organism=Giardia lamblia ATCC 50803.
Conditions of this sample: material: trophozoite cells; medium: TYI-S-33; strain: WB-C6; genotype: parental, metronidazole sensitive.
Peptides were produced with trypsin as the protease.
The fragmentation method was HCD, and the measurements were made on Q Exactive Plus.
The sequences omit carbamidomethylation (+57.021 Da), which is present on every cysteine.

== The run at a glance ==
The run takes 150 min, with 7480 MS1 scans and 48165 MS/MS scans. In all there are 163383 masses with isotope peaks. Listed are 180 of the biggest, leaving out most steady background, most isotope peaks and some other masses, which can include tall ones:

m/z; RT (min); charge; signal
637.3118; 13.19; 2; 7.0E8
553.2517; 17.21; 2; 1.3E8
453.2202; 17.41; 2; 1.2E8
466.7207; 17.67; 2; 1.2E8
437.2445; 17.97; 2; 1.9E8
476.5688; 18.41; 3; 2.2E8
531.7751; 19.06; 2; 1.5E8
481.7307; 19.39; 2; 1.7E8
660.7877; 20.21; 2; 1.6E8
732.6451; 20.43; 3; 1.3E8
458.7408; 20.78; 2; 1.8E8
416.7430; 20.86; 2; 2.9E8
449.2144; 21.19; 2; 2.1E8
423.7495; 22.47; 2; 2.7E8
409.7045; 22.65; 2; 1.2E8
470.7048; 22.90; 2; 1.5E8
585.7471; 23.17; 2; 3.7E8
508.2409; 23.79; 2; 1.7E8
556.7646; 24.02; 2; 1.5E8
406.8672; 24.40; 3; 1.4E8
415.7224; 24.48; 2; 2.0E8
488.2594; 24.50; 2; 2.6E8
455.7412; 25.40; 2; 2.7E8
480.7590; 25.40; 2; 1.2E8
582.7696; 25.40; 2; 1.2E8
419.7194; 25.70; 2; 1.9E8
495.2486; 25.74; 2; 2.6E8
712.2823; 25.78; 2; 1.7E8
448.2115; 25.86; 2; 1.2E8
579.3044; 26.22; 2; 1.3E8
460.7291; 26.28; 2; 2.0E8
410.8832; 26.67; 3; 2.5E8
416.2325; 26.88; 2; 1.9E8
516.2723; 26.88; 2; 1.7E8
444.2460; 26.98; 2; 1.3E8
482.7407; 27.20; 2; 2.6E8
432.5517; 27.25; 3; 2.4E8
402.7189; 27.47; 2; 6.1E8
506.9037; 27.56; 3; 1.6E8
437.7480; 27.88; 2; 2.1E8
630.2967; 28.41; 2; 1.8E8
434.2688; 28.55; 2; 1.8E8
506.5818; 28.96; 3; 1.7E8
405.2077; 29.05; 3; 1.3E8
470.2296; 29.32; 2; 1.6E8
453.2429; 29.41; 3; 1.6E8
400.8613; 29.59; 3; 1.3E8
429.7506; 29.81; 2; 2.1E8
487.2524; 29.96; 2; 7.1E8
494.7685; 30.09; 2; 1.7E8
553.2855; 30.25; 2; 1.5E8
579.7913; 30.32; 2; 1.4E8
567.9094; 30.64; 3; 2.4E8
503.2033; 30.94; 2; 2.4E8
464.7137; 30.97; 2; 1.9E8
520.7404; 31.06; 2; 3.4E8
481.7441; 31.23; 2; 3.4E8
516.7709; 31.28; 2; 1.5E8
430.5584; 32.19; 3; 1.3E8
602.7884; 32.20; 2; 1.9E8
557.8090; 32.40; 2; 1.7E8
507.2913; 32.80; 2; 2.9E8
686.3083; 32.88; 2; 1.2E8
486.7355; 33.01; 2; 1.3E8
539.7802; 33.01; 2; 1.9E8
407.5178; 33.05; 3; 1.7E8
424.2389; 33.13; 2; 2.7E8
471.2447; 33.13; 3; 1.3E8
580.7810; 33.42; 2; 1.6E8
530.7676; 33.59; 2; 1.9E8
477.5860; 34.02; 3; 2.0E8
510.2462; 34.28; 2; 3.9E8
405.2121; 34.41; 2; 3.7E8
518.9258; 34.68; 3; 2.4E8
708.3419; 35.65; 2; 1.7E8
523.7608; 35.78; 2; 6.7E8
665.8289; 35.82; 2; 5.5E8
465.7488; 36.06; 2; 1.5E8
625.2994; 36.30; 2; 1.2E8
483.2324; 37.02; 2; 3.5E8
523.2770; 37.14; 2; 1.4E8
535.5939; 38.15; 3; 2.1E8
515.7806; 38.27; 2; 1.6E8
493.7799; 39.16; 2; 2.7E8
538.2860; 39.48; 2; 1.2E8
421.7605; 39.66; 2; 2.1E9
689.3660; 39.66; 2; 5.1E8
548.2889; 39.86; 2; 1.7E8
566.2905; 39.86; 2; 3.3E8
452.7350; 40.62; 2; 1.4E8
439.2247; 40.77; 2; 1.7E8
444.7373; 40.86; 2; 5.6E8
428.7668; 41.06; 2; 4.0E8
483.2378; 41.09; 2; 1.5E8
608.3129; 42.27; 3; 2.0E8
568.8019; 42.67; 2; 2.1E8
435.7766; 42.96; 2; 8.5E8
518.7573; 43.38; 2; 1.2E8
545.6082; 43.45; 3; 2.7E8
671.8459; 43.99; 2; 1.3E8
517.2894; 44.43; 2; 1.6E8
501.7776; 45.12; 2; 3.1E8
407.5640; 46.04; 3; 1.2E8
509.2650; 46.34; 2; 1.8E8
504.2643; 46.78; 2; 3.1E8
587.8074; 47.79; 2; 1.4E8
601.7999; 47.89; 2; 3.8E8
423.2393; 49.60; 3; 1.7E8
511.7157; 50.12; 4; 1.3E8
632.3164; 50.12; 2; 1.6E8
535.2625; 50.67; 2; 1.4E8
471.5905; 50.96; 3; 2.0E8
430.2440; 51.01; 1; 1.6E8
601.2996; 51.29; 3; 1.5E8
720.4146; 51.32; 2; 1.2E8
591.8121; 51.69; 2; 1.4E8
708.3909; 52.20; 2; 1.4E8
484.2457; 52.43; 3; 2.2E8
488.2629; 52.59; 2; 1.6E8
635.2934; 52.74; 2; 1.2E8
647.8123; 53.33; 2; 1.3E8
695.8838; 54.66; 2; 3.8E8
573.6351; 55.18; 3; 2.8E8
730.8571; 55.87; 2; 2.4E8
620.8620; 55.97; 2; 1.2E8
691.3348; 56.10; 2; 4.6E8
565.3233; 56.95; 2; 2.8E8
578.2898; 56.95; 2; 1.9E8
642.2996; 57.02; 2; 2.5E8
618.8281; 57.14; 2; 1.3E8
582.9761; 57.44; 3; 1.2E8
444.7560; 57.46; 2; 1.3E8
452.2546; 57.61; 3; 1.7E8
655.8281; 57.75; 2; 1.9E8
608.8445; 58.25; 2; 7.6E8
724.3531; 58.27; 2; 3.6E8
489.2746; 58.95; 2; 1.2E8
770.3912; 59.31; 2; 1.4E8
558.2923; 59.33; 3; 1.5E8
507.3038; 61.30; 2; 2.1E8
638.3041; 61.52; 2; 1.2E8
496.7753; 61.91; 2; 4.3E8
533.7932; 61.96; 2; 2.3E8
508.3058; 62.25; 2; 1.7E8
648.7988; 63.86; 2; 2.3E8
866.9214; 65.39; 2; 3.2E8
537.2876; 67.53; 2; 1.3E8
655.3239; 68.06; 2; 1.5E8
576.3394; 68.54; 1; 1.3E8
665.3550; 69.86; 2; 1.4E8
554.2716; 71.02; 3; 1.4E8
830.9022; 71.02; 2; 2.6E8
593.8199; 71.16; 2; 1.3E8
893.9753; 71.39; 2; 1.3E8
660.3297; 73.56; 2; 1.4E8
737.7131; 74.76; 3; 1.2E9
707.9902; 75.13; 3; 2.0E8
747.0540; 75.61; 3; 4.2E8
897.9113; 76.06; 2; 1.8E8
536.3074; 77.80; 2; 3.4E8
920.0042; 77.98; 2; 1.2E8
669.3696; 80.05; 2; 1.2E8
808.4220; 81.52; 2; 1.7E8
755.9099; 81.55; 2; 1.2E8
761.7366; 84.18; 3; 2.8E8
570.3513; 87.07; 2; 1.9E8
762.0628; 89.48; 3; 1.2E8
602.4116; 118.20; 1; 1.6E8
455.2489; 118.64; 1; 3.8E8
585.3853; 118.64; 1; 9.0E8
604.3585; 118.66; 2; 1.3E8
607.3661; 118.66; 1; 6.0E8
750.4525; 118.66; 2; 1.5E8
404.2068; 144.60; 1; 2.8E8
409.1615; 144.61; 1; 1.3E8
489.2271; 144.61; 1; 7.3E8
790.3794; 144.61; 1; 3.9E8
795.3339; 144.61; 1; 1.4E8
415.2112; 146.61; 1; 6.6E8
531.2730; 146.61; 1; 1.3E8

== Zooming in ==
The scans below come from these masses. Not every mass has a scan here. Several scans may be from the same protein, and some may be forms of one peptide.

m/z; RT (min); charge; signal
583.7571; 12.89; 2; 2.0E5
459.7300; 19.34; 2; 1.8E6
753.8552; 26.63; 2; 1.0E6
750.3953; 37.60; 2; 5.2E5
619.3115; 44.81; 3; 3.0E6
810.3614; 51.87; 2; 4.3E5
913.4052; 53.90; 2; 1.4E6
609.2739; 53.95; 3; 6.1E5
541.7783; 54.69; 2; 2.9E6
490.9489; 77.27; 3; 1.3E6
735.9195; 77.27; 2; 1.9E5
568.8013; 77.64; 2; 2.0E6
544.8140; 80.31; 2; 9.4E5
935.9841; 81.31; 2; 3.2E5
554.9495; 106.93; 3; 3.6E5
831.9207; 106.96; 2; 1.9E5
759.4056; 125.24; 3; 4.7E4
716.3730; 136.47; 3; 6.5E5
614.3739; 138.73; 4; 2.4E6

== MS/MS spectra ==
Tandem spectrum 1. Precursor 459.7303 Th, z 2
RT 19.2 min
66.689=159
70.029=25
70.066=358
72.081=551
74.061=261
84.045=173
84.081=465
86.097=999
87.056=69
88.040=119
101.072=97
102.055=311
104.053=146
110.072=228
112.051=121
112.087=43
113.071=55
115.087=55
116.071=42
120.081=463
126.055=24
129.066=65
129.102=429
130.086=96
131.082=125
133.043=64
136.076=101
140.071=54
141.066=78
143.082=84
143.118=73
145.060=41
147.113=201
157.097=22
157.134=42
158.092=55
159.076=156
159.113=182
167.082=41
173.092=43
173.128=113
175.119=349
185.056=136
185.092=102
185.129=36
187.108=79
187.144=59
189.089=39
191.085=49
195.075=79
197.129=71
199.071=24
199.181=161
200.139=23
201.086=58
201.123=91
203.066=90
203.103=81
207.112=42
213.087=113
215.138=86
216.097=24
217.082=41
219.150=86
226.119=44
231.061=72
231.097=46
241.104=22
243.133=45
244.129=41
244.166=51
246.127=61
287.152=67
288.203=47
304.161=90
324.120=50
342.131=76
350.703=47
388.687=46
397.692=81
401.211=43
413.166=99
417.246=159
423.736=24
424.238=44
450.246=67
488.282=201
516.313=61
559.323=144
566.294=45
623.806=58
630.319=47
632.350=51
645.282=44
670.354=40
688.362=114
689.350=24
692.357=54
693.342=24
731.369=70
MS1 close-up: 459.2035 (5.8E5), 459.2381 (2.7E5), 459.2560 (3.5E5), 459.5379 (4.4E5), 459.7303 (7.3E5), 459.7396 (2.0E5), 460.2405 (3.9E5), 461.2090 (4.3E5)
Matched peaks:
175.119,y1
304.161,y2
417.246,y3
488.282,y4
559.323,y5
688.362,y6
231.097,b2
158.092,y1-NH3
670.354,y6-H2O
213.087,b2-H2O
342.131,b3-H2O
413.166,b4-H2O
102.055,a1
203.103,a2
74.061,Imm-T
84.045,Imm-E-H2O
86.097,Imm-L/I
112.087,Imm-R-NH3
Proposed peptide: ETEAALER, 99%
Source protein: Uncharacterized protein (GL50803_0017412, A0A644F191)

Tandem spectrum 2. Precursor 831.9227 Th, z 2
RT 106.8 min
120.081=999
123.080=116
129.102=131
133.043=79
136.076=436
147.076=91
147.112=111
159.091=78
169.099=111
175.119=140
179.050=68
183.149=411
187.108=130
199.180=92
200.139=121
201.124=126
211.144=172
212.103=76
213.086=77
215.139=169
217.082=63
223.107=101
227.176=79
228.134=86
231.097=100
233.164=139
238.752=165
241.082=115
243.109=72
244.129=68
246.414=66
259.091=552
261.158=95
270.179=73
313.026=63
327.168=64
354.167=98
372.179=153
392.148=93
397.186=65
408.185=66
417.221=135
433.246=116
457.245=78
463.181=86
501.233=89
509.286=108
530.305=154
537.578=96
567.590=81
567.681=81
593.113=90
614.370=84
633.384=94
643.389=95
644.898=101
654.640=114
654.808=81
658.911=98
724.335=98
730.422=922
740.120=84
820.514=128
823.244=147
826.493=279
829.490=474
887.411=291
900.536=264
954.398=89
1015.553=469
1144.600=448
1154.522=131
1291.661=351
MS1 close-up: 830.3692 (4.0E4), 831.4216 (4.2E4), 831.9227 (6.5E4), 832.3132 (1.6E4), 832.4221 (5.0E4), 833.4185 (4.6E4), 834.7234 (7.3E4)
Matched peaks:
175.119,y1
417.221,y3
530.305,y4
643.389,y5
730.422,y6
829.490,y7
900.536,y8
1015.553,y9
1144.600,y10
1291.661,y11
259.091,b2
372.179,b3
241.082,b2-H2O
354.167,b3-H2O
501.233,b4-H2O
231.097,a2
169.099,int VS-H2O
187.108,int VS
199.180,int LL-CO
200.139,int LN-CO
201.124,int SL
227.176,int LL
228.134,int LN
233.164,int LF-CO
243.109,int NQ
261.158,int LF
392.148,int FED
463.181,int FEDA
120.081,Imm-F
Proposed peptide: EELFEDAVSLLNQR, 99%
Source protein: Uncharacterized protein (GL50803_0013651, A0A644EZ44)

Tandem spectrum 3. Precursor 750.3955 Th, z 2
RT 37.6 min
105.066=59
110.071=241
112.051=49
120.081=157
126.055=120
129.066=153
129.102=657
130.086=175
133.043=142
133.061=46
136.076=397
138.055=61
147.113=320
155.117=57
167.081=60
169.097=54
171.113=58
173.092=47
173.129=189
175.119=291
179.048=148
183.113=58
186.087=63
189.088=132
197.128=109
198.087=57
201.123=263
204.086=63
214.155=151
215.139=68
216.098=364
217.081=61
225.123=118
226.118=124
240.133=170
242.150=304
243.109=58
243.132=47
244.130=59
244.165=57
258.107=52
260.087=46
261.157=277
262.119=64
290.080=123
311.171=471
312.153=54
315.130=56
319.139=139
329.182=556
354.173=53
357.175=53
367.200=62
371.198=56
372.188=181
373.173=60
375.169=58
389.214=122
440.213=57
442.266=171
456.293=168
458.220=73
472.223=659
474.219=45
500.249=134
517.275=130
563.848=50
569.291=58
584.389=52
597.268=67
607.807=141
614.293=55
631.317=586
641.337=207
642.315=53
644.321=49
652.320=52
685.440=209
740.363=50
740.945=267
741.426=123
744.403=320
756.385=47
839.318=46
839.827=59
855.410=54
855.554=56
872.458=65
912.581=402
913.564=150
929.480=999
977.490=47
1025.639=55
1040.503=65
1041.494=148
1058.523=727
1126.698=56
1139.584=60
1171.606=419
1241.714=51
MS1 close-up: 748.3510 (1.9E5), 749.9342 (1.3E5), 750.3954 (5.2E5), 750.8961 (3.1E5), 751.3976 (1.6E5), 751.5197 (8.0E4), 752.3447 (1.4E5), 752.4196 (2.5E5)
Matched peaks:
147.113,y1
261.157,y2
389.214,y3
517.275,y4
631.317,y5
744.403,y6
872.458,y7
929.480,y8
1058.523,y9
1171.606,y10
201.123,b2
329.182,b3
442.266,b4
756.385,b7
129.102,y1-H2O
130.086,y1-NH3
244.130,y2-NH3
372.188,y3-NH3
500.249,y4-NH3
614.293,y5-NH3
1040.503,y9-H2O
1041.494,y9-NH3
641.337,y11-H2O 2+
183.113,b2-H2O
311.171,b3-H2O
312.153,b3-NH3
173.129,a2
186.087,int GQ
198.087,int SQ-H2O
214.155,int QL-CO
215.139,int LE-CO
216.098,int SQ
225.123,int LE-H2O
242.150,int QL
243.109,int NQ
243.132,int LE
315.130,int EGQ
Proposed peptide: LSQLEGQINQQNK, 99%
Source protein: Uncharacterized protein (GL50803_0013651, A0A644EZ44)
Apparently also in the isolation window: EKDTLGGITKPAIR (2+), giving y1 175.119, b3 373.173, y4 456.293, b4 474.219, y5 584.389, b6 644.321, y6 685.440, y11 1126.698, y12 1241.714

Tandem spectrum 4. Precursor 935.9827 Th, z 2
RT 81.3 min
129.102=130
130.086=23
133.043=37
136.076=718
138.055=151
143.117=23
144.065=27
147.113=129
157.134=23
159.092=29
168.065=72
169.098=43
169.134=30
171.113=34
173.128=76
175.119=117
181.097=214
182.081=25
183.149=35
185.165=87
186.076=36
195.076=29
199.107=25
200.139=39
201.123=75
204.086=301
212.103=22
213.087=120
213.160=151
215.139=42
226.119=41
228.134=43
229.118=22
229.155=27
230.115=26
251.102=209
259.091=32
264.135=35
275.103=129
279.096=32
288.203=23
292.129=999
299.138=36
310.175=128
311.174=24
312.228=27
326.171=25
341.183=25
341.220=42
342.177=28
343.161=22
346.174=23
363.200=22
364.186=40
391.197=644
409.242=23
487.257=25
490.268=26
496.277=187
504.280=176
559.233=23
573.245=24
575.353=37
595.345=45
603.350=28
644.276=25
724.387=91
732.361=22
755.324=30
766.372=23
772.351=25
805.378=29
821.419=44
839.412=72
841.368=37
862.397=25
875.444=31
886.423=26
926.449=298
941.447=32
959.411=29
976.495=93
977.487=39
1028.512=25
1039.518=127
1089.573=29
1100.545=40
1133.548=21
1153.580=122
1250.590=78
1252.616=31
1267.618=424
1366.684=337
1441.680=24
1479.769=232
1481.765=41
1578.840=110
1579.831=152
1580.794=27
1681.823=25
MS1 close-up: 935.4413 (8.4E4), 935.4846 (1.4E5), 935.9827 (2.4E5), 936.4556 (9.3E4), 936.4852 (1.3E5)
Matched peaks:
147.113,y1
310.175,y2
409.242,y3
496.277,y4
595.345,y5
724.387,y6
839.412,y7
926.449,y8
1153.580,y10
1267.618,y11
1366.684,y12
1479.769,y13
1578.840,y14
292.129,b2
391.197,b3
504.280,b4
603.350,b5
129.102,y1-H2O
130.086,y1-NH3
1250.590,y11-NH3
275.103,b2-NH3
487.257,b4-NH3
264.135,a2
363.200,a3
575.353,a5
173.128,int LS-CO
185.165,int VL-CO
200.139,int QV-CO
201.123,int LS
213.160,int VL
228.134,int QV
229.118,int EV
312.228,int VLV
341.220,int QVL
342.177,int NNL
136.076,Imm-Y
1579.831,y14 M+1
Proposed peptide: YQVLVNNLSDEVSVYK selected as M+1, 99%
Source protein: Uncharacterized protein (GL50803_0013651, A0A644EZ44)

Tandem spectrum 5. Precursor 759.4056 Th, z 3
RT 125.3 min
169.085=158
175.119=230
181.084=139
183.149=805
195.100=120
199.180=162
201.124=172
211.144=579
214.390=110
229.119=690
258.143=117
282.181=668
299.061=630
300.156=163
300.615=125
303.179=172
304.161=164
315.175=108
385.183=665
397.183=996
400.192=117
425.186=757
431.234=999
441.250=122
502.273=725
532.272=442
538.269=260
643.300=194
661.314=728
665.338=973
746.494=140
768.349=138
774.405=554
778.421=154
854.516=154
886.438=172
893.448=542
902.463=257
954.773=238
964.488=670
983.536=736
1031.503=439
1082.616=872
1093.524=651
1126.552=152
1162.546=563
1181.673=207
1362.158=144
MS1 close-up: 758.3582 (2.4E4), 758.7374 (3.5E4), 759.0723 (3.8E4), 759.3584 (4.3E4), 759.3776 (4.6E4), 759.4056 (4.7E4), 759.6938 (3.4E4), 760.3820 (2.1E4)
Matched peaks:
175.119,y1
303.179,y2
431.234,y3
502.273,y4
665.338,y5
778.421,y6
893.448,y7
964.488,y8
1093.524,y9
983.536,b9
1082.616,b10
1181.673,b11
538.269,y9-H2O 2+
300.156,int DAL
Proposed peptide: KDALLEALEVVEADIYAQQR selected as M+2, 99%
Source protein: Uncharacterized protein (GL50803_0013651, A0A644EZ44)

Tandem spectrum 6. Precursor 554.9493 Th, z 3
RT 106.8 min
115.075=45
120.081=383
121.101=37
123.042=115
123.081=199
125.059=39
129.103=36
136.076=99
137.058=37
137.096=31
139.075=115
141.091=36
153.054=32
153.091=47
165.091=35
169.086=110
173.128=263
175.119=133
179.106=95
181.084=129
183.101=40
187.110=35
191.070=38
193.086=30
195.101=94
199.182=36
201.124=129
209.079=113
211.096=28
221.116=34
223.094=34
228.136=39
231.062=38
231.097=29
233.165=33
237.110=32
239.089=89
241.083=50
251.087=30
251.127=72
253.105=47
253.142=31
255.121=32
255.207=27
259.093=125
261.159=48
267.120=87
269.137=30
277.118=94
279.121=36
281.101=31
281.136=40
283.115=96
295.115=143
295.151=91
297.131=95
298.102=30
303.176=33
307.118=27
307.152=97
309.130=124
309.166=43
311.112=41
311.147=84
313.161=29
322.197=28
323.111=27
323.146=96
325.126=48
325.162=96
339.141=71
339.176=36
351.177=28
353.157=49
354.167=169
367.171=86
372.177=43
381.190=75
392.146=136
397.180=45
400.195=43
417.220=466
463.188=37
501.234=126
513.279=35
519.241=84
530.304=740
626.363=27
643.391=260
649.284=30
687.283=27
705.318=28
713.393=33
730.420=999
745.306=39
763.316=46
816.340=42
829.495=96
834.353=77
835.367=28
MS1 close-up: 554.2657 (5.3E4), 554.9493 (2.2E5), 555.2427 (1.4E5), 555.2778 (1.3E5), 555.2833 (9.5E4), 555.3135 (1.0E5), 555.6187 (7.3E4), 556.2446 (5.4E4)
Same neutral mass as scan 2, in a different charge state and at about the same time. Shared peaks include scan 2's b2, b3, y1, y3, y4, y5, y6 and y7.
Matched peaks:
175.119,y1
303.176,y2
417.220,y3
530.304,y4
643.391,y5
322.197,y5 2+
730.420,y6
829.495,y7
259.093,b2
372.177,b3
519.241,b4
763.316,b6
834.353,b7
400.195,y3-NH3
513.279,y4-NH3
626.363,y5-NH3
713.393,y6-NH3
241.083,b2-H2O
354.167,b3-H2O
501.234,b4-H2O
745.306,b6-H2O
816.340,b7-H2O
231.097,a2
173.128,int SL-CO
187.110,int VS
201.124,int SL
228.136,int LN
233.165,int LF-CO
261.159,int LF
277.118,int FE
392.146,int FED
120.081,Imm-F
Proposed peptide: EELFEDAVSLLNQR, 99%
Source protein: Uncharacterized protein (GL50803_0013651, A0A644EZ44)

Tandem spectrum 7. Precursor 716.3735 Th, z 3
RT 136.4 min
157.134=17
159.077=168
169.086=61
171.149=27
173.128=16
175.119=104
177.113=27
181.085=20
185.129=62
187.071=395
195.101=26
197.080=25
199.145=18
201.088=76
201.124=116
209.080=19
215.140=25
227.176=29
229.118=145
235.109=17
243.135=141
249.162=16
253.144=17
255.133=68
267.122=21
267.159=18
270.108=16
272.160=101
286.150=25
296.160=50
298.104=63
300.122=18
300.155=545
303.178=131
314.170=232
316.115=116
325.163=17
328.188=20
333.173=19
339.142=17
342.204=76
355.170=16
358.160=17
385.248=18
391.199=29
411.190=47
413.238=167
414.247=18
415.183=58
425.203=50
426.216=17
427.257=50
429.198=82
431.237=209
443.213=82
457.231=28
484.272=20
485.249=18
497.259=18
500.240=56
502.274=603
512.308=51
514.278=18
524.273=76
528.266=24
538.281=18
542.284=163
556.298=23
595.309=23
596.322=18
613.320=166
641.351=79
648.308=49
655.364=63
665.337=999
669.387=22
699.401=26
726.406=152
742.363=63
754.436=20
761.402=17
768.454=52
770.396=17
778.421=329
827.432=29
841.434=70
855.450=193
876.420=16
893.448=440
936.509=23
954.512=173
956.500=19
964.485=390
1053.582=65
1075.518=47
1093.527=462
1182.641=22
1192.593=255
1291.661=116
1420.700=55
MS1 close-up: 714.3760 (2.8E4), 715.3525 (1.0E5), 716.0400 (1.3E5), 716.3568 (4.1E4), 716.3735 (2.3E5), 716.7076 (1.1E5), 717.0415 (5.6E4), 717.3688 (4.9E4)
Matched peaks:
175.119,y1
303.178,y2
431.237,y3
502.274,y4
665.337,y5
333.173,y5 2+
778.421,y6
893.448,y7
964.485,y8
1093.527,y9
1192.593,y10
1291.661,y11
1420.700,y12
187.071,b2
300.155,b3
413.238,b4
542.284,b5
613.320,b6
726.406,b7
855.450,b8
954.512,b9
1053.582,b10
286.150,y2-NH3
485.249,y4-NH3
648.308,y5-NH3
761.402,y6-NH3
876.420,y7-NH3
1075.518,y9-H2O
524.273,b5-H2O
595.309,b6-H2O
936.509,b9-H2O
159.077,a2
272.160,a3
385.248,a4
157.134,int AL-CO
171.149,int VV-CO
185.129,int AL
199.145,int VV
201.088,int EA
201.124,int EV-CO
215.140,int LE-CO
227.176,int LL
229.118,int EV
235.109,int YA
243.135,int LE
296.160,int LEA-H2O
298.104,int EAD-H2O
314.170,int LEA
316.115,int EAD
328.188,int EVV
342.204,int LEV
415.183,int VEAD
427.257,int ALLE
429.198,int EADI
443.213,int EALE
457.231,int EVVE
Proposed peptide: DALLEALEVVEADIYAQQR selected as M+1, 99%
Source protein: Uncharacterized protein (GL50803_0013651, A0A644EZ44)

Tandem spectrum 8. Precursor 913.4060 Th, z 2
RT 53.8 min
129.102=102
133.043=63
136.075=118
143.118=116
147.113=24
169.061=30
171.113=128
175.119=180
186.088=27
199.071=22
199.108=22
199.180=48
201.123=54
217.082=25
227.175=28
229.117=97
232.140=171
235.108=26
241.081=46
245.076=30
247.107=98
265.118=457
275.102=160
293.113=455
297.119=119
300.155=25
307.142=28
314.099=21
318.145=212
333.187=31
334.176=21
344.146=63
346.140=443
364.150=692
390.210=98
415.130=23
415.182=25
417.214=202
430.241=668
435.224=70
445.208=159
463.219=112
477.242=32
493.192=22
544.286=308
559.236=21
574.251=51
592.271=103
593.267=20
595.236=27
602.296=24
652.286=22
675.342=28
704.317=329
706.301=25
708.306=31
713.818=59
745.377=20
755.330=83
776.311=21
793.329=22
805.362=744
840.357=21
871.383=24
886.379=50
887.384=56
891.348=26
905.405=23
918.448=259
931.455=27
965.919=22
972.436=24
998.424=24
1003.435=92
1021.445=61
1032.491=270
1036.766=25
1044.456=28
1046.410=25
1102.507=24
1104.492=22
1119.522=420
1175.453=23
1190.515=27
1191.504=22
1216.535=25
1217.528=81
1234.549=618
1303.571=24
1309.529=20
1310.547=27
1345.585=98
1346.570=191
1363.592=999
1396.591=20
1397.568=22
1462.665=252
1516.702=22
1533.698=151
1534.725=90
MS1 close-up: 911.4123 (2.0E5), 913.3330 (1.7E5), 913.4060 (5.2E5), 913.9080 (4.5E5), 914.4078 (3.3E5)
Matched peaks:
175.119,y1
232.140,y2
333.187,y3
430.241,y4
544.286,y5
704.317,y6
805.362,y7
918.448,y8
1032.491,y9
1119.522,y10
1234.549,y11
1363.592,y12
1462.665,y13
1533.698,y14
293.113,b2
364.150,b3
463.219,b4
1021.445,b9
1216.535,y11-H2O
1217.528,y11-NH3
1345.585,y12-H2O
1346.570,y12-NH3
275.102,b2-H2O
346.140,b3-H2O
445.208,b4-H2O
574.251,b5-H2O
776.311,b7-H2O
1003.435,b9-H2O
1104.492,b10-H2O
265.118,a2
435.224,a4
143.118,int AV-CO
171.113,int AV
199.108,int PT
201.123,int VE-CO
217.082,int ED-CO
229.117,int VE
235.108,int YA
245.076,int ED
300.155,int AVE
334.176,int YAV
344.146,int VED
415.182,int AVED
133.043,Imm-C(cam)
136.075,Imm-Y
Proposed peptide: EYAVEDSNLTCNPTGR, 99%
Source protein: Uncharacterized protein (GL50803_0013651, A0A644EZ44)

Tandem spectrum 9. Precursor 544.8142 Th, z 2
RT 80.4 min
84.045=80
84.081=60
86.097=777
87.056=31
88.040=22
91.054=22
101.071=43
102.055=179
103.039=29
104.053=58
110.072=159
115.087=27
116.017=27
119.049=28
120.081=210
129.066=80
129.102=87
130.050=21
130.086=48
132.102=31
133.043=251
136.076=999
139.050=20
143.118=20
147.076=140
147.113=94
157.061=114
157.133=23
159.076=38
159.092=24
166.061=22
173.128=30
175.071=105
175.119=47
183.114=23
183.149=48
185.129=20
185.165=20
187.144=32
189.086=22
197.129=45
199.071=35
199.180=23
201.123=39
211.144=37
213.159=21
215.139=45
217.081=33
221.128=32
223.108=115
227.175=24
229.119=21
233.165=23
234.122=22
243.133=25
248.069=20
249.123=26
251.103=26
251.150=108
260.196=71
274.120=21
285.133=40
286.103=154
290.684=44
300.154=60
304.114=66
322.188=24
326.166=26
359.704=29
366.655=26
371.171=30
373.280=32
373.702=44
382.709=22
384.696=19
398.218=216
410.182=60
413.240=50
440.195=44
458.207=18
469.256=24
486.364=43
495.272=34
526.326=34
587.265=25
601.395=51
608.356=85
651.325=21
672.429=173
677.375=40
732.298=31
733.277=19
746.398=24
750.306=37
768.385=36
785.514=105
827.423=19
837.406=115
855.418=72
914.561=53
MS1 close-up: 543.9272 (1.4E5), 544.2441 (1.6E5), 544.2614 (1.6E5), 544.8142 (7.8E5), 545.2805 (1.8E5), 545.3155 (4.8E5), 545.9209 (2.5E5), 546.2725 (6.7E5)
Matched peaks:
147.113,y1
260.196,y2
373.280,y3
486.364,y4
601.395,y5
672.429,y6
785.514,y7
914.561,y8
175.071,b2
304.114,b3
129.102,y1-H2O
130.086,y1-NH3
157.061,b2-H2O
286.103,b3-H2O
147.076,a2
300.154,int IAD
413.240,int IADL
84.045,Imm-E-H2O
84.081,Imm-K-NH3
86.097,Imm-L/I
88.040,Imm-D
102.055,Imm-E
Proposed peptide: SSEIADLLLK, 99%
Source protein: Uncharacterized protein (GL50803_0013651, A0A644EZ44)

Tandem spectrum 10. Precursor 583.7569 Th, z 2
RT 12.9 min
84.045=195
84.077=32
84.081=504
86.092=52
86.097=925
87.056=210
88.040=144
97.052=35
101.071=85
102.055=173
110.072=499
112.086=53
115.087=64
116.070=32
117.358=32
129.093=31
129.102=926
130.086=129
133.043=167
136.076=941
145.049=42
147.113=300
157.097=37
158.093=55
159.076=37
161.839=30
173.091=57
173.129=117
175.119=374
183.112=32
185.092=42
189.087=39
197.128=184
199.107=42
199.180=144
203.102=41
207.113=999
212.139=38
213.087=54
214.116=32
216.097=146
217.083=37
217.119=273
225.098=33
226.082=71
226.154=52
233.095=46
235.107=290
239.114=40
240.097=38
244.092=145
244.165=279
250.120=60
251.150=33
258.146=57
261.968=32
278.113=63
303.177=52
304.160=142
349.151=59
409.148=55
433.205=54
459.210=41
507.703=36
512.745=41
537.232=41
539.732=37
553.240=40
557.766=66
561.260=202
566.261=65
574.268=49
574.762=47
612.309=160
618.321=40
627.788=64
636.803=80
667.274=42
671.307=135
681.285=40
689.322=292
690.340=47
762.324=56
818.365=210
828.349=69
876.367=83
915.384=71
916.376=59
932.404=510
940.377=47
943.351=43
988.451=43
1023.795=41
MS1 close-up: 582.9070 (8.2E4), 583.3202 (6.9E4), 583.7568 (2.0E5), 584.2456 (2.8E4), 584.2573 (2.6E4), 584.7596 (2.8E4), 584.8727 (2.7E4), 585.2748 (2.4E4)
Matched peaks:
175.119,y1
304.160,y2
433.205,y3
561.260,y4
689.322,y5
818.365,y6
932.404,y7
235.107,b2
349.151,b3
158.093,y1-NH3
671.307,y5-H2O
915.384,y7-NH3
539.732,y8-NH3 2+
207.113,a2
84.045,Imm-E-H2O
87.056,Imm-N
101.071,Imm-Q
102.055,Imm-E
112.086,Imm-R-NH3
136.076,Imm-Y
Proposed peptide: AYNEQQEER, 99%
Source protein: Uncharacterized protein (GL50803_0013651, A0A644EZ44)

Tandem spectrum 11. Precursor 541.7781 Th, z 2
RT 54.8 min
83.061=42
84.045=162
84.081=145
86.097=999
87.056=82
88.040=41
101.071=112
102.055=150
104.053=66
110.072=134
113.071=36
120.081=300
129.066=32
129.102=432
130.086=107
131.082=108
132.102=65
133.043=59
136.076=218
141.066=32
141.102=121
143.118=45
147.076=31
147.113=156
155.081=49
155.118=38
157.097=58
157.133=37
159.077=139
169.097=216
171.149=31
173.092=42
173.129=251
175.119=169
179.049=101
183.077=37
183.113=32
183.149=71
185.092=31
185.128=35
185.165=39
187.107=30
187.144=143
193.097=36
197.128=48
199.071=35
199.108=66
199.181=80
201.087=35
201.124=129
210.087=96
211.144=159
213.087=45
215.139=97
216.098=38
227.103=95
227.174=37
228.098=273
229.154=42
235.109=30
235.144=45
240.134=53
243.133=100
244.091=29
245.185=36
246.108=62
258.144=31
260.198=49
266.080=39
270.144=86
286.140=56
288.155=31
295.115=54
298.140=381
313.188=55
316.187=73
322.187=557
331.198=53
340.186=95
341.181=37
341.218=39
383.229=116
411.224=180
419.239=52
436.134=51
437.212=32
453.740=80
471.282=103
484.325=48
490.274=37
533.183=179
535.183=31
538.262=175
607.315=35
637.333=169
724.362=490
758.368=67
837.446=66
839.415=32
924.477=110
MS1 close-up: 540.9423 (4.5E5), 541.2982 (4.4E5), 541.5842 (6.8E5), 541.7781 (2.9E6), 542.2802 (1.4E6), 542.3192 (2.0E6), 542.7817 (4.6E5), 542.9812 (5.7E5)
Matched peaks:
175.119,y1
322.187,y2
437.212,y3
538.262,y4
637.333,y5
724.362,y6
837.446,y7
924.477,y8
159.077,b2
246.108,b3
453.740,y8-H2O 2+
141.066,b2-H2O
228.098,b3-H2O
341.181,b4-H2O
131.082,a2
270.144,int SSL-H2O
288.155,int SSL
86.097,Imm-L/I
88.040,Imm-D
120.081,Imm-F
Proposed peptide: ASSLSVTDFR, 99%
Source protein: Uncharacterized protein (GL50803_0013651, A0A644EZ44)

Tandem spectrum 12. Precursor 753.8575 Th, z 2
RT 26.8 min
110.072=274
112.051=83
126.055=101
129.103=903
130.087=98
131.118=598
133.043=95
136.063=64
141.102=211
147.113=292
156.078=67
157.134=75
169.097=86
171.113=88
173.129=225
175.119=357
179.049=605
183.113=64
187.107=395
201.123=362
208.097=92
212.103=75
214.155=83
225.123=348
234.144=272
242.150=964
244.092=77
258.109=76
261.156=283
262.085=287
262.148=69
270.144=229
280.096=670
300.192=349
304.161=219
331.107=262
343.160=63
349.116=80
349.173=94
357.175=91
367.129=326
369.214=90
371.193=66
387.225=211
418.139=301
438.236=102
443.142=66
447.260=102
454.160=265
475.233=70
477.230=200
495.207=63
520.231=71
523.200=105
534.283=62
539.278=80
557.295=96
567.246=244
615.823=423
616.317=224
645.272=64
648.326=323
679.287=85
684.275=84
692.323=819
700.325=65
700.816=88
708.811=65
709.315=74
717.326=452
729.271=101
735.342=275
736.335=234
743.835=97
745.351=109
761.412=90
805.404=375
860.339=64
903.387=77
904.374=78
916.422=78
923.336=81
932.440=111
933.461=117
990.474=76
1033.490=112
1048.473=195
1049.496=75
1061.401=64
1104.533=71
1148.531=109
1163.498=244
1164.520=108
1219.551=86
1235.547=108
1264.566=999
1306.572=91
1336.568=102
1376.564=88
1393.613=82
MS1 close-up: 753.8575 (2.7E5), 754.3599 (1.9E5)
Matched peaks:
147.113,y1
261.156,y2
447.260,y4
534.283,y5
648.326,y6
761.412,y7
438.236,y8 2+
990.474,y9
1104.533,y10
1219.551,y11
1306.572,y12
1393.613,y13
201.123,b2
129.103,y1-H2O
130.087,y1-NH3
645.272,y12-NH3 2+
183.113,b2-H2O
270.144,b3-H2O
729.271,b7-NH3
173.129,a2
745.351,precursor-NH3 2+
Proposed peptide: ISSDNDNINSSVNK, 90%
Source protein: Uncharacterized protein (GL50803_0017412, A0A644F191)

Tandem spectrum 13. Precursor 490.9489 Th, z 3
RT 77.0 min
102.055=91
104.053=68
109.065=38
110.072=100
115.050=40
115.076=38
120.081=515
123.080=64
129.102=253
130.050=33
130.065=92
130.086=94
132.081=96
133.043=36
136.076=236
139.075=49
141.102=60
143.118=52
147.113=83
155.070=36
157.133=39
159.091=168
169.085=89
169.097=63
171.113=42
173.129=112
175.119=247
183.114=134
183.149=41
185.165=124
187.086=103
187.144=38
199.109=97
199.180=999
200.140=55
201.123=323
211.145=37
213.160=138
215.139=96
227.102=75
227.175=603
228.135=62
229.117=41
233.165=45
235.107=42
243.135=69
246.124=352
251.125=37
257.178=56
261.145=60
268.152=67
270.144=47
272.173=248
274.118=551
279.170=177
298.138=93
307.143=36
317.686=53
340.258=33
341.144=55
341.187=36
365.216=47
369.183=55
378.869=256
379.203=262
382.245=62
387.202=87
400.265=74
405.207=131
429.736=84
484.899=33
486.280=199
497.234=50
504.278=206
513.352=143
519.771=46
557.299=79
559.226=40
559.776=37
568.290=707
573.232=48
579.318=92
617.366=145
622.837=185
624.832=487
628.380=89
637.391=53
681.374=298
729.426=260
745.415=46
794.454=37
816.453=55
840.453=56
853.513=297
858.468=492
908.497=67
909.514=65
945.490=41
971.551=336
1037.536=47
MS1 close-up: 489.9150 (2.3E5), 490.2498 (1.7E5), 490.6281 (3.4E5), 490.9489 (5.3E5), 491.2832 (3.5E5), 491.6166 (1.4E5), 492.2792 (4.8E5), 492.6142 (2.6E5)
Matched peaks:
175.119,y1
272.173,y2
400.265,y3
513.352,y4
257.178,y4 2+
628.380,y5
729.426,y6
365.216,y6 2+
858.468,y7
429.736,y7 2+
971.551,y8
486.280,y8 2+
579.318,y9 2+
622.837,y10 2+
227.175,b2
840.453,y7-H2O
199.180,a2
387.202,int LSW
102.055,Imm-E
159.091,Imm-W
Proposed peptide: LLSWIETDLKPR, 99%
Source protein: Uncharacterized protein (GL50803_0013651, A0A644EZ44)

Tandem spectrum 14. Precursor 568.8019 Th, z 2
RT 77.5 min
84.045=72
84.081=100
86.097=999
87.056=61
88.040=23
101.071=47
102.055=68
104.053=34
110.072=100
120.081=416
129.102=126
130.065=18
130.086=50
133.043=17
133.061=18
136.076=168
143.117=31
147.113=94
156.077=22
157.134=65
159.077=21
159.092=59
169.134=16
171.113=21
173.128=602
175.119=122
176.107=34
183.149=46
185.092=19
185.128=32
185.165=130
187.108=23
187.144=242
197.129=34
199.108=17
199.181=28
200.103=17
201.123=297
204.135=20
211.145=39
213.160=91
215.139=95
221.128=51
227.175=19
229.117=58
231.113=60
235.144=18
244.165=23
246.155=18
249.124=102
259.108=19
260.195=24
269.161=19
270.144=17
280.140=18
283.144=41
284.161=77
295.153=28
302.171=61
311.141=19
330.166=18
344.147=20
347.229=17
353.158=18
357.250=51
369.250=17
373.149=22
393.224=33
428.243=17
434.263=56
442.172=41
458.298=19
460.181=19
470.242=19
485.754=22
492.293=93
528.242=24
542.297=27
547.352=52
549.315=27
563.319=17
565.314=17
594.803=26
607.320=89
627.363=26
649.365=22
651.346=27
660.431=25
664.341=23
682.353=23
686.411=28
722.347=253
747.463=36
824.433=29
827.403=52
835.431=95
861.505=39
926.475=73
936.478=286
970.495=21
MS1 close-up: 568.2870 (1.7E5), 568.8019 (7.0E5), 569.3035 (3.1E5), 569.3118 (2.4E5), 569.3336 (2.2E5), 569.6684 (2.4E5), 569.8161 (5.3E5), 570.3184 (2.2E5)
Matched peaks:
175.119,y1
246.155,y2
393.224,y3
492.293,y4
607.320,y5
722.347,y6
835.431,y7
936.478,y8
201.123,b2
302.171,b3
284.161,b3-H2O
173.128,a2
187.144,int IT-CO
197.129,int IT-H2O
215.139,int IT
229.117,int ID
330.166,int TID
344.147,int IDD
86.097,Imm-L/I
88.040,Imm-D
120.081,Imm-F
Proposed peptide: SITIDDVFAR, 99%
Source protein: Uncharacterized protein (GL50803_0013651, A0A644EZ44)

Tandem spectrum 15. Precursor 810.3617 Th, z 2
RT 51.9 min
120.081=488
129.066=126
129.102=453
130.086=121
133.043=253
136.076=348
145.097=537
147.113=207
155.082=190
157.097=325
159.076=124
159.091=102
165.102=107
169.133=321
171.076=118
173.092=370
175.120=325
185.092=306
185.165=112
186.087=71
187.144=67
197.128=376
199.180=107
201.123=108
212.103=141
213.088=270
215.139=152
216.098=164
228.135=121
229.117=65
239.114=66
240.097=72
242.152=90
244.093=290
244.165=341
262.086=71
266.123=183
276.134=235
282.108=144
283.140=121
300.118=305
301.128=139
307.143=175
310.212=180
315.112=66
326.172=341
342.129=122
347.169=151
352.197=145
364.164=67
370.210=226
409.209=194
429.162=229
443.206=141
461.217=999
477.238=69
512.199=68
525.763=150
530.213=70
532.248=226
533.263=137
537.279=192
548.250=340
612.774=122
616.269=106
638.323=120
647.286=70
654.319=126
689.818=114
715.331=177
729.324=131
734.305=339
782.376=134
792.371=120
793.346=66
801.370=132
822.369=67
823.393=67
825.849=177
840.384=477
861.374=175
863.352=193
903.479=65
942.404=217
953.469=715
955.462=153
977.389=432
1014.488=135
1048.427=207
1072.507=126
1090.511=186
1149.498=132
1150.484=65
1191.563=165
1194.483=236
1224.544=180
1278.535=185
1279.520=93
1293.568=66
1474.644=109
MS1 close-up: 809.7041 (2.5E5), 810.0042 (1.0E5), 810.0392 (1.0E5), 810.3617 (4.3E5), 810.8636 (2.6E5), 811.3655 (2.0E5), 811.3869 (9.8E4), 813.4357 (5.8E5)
Matched peaks:
370.210,y3
533.263,y4
1090.511,y9
1191.563,y10
185.092,b2
300.118,b3
429.162,b4
530.213,b5
215.139,y2-H2O
352.197,y3-H2O
1072.507,y9-H2O
282.108,b3-H2O
512.199,b5-H2O
157.097,a2
801.370,precursor-H2O 2+
136.076,Imm-Y
Proposed peptide: SPDETSQENVYHTL, 85%; else other, 15%
Source protein: Uncharacterized protein (GL50803_0013651, A0A644EZ44)

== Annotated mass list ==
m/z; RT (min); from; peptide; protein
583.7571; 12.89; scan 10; AYNEQQEER; Uncharacterized protein (A0A644EZ44)
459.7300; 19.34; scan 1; ETEAALER; Uncharacterized protein (A0A644F191)
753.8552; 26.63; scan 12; ISSDNDNINSSVNK; Uncharacterized protein (A0A644F191)
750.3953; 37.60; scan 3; LSQLEGQINQQNK; Uncharacterized protein (A0A644EZ44)
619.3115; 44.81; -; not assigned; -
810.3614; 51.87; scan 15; SPDETSQENVYHTL; Uncharacterized protein (A0A644EZ44)
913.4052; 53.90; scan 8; EYAVEDSNLTCNPTGR; Uncharacterized protein (A0A644EZ44)
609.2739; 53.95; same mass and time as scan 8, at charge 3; EYAVEDSNLTCNPTGR; Uncharacterized protein (A0A644EZ44)
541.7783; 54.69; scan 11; ASSLSVTDFR; Uncharacterized protein (A0A644EZ44)
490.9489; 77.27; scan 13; LLSWIETDLKPR; Uncharacterized protein (A0A644EZ44)
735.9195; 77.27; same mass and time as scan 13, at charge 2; LLSWIETDLKPR; Uncharacterized protein (A0A644EZ44)
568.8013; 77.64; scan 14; SITIDDVFAR; Uncharacterized protein (A0A644EZ44)
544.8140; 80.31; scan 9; SSEIADLLLK; Uncharacterized protein (A0A644EZ44)
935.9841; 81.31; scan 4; YQVLVNNLSDEVSVYK selected as M+1; Uncharacterized protein (A0A644EZ44)
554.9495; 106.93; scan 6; EELFEDAVSLLNQR; Uncharacterized protein (A0A644EZ44)
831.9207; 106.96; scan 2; EELFEDAVSLLNQR; Uncharacterized protein (A0A644EZ44)
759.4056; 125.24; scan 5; KDALLEALEVVEADIYAQQR selected as M+2; Uncharacterized protein (A0A644EZ44)
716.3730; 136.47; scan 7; DALLEALEVVEADIYAQQR selected as M+1; Uncharacterized protein (A0A644EZ44)
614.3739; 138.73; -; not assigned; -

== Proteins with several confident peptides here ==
- Scans 1 and 12: 2 peptides of Uncharacterized protein (GL50803_0017412, A0A644F191). These scans cover residues 297-310 and 562-569 of its 721 residues.
- Scans 2, 3, 4, 5, 6, 7, 8, 9, 10, 11, 13, 14 and 15: 12 peptides of Uncharacterized protein (GL50803_0013651, A0A644EZ44). These scans cover residues 7-18, 68-91, 101-114, 124-143, 153-162, 246-254, 278-293, 428-437, 466-481 and 575-587 of its 675 residues.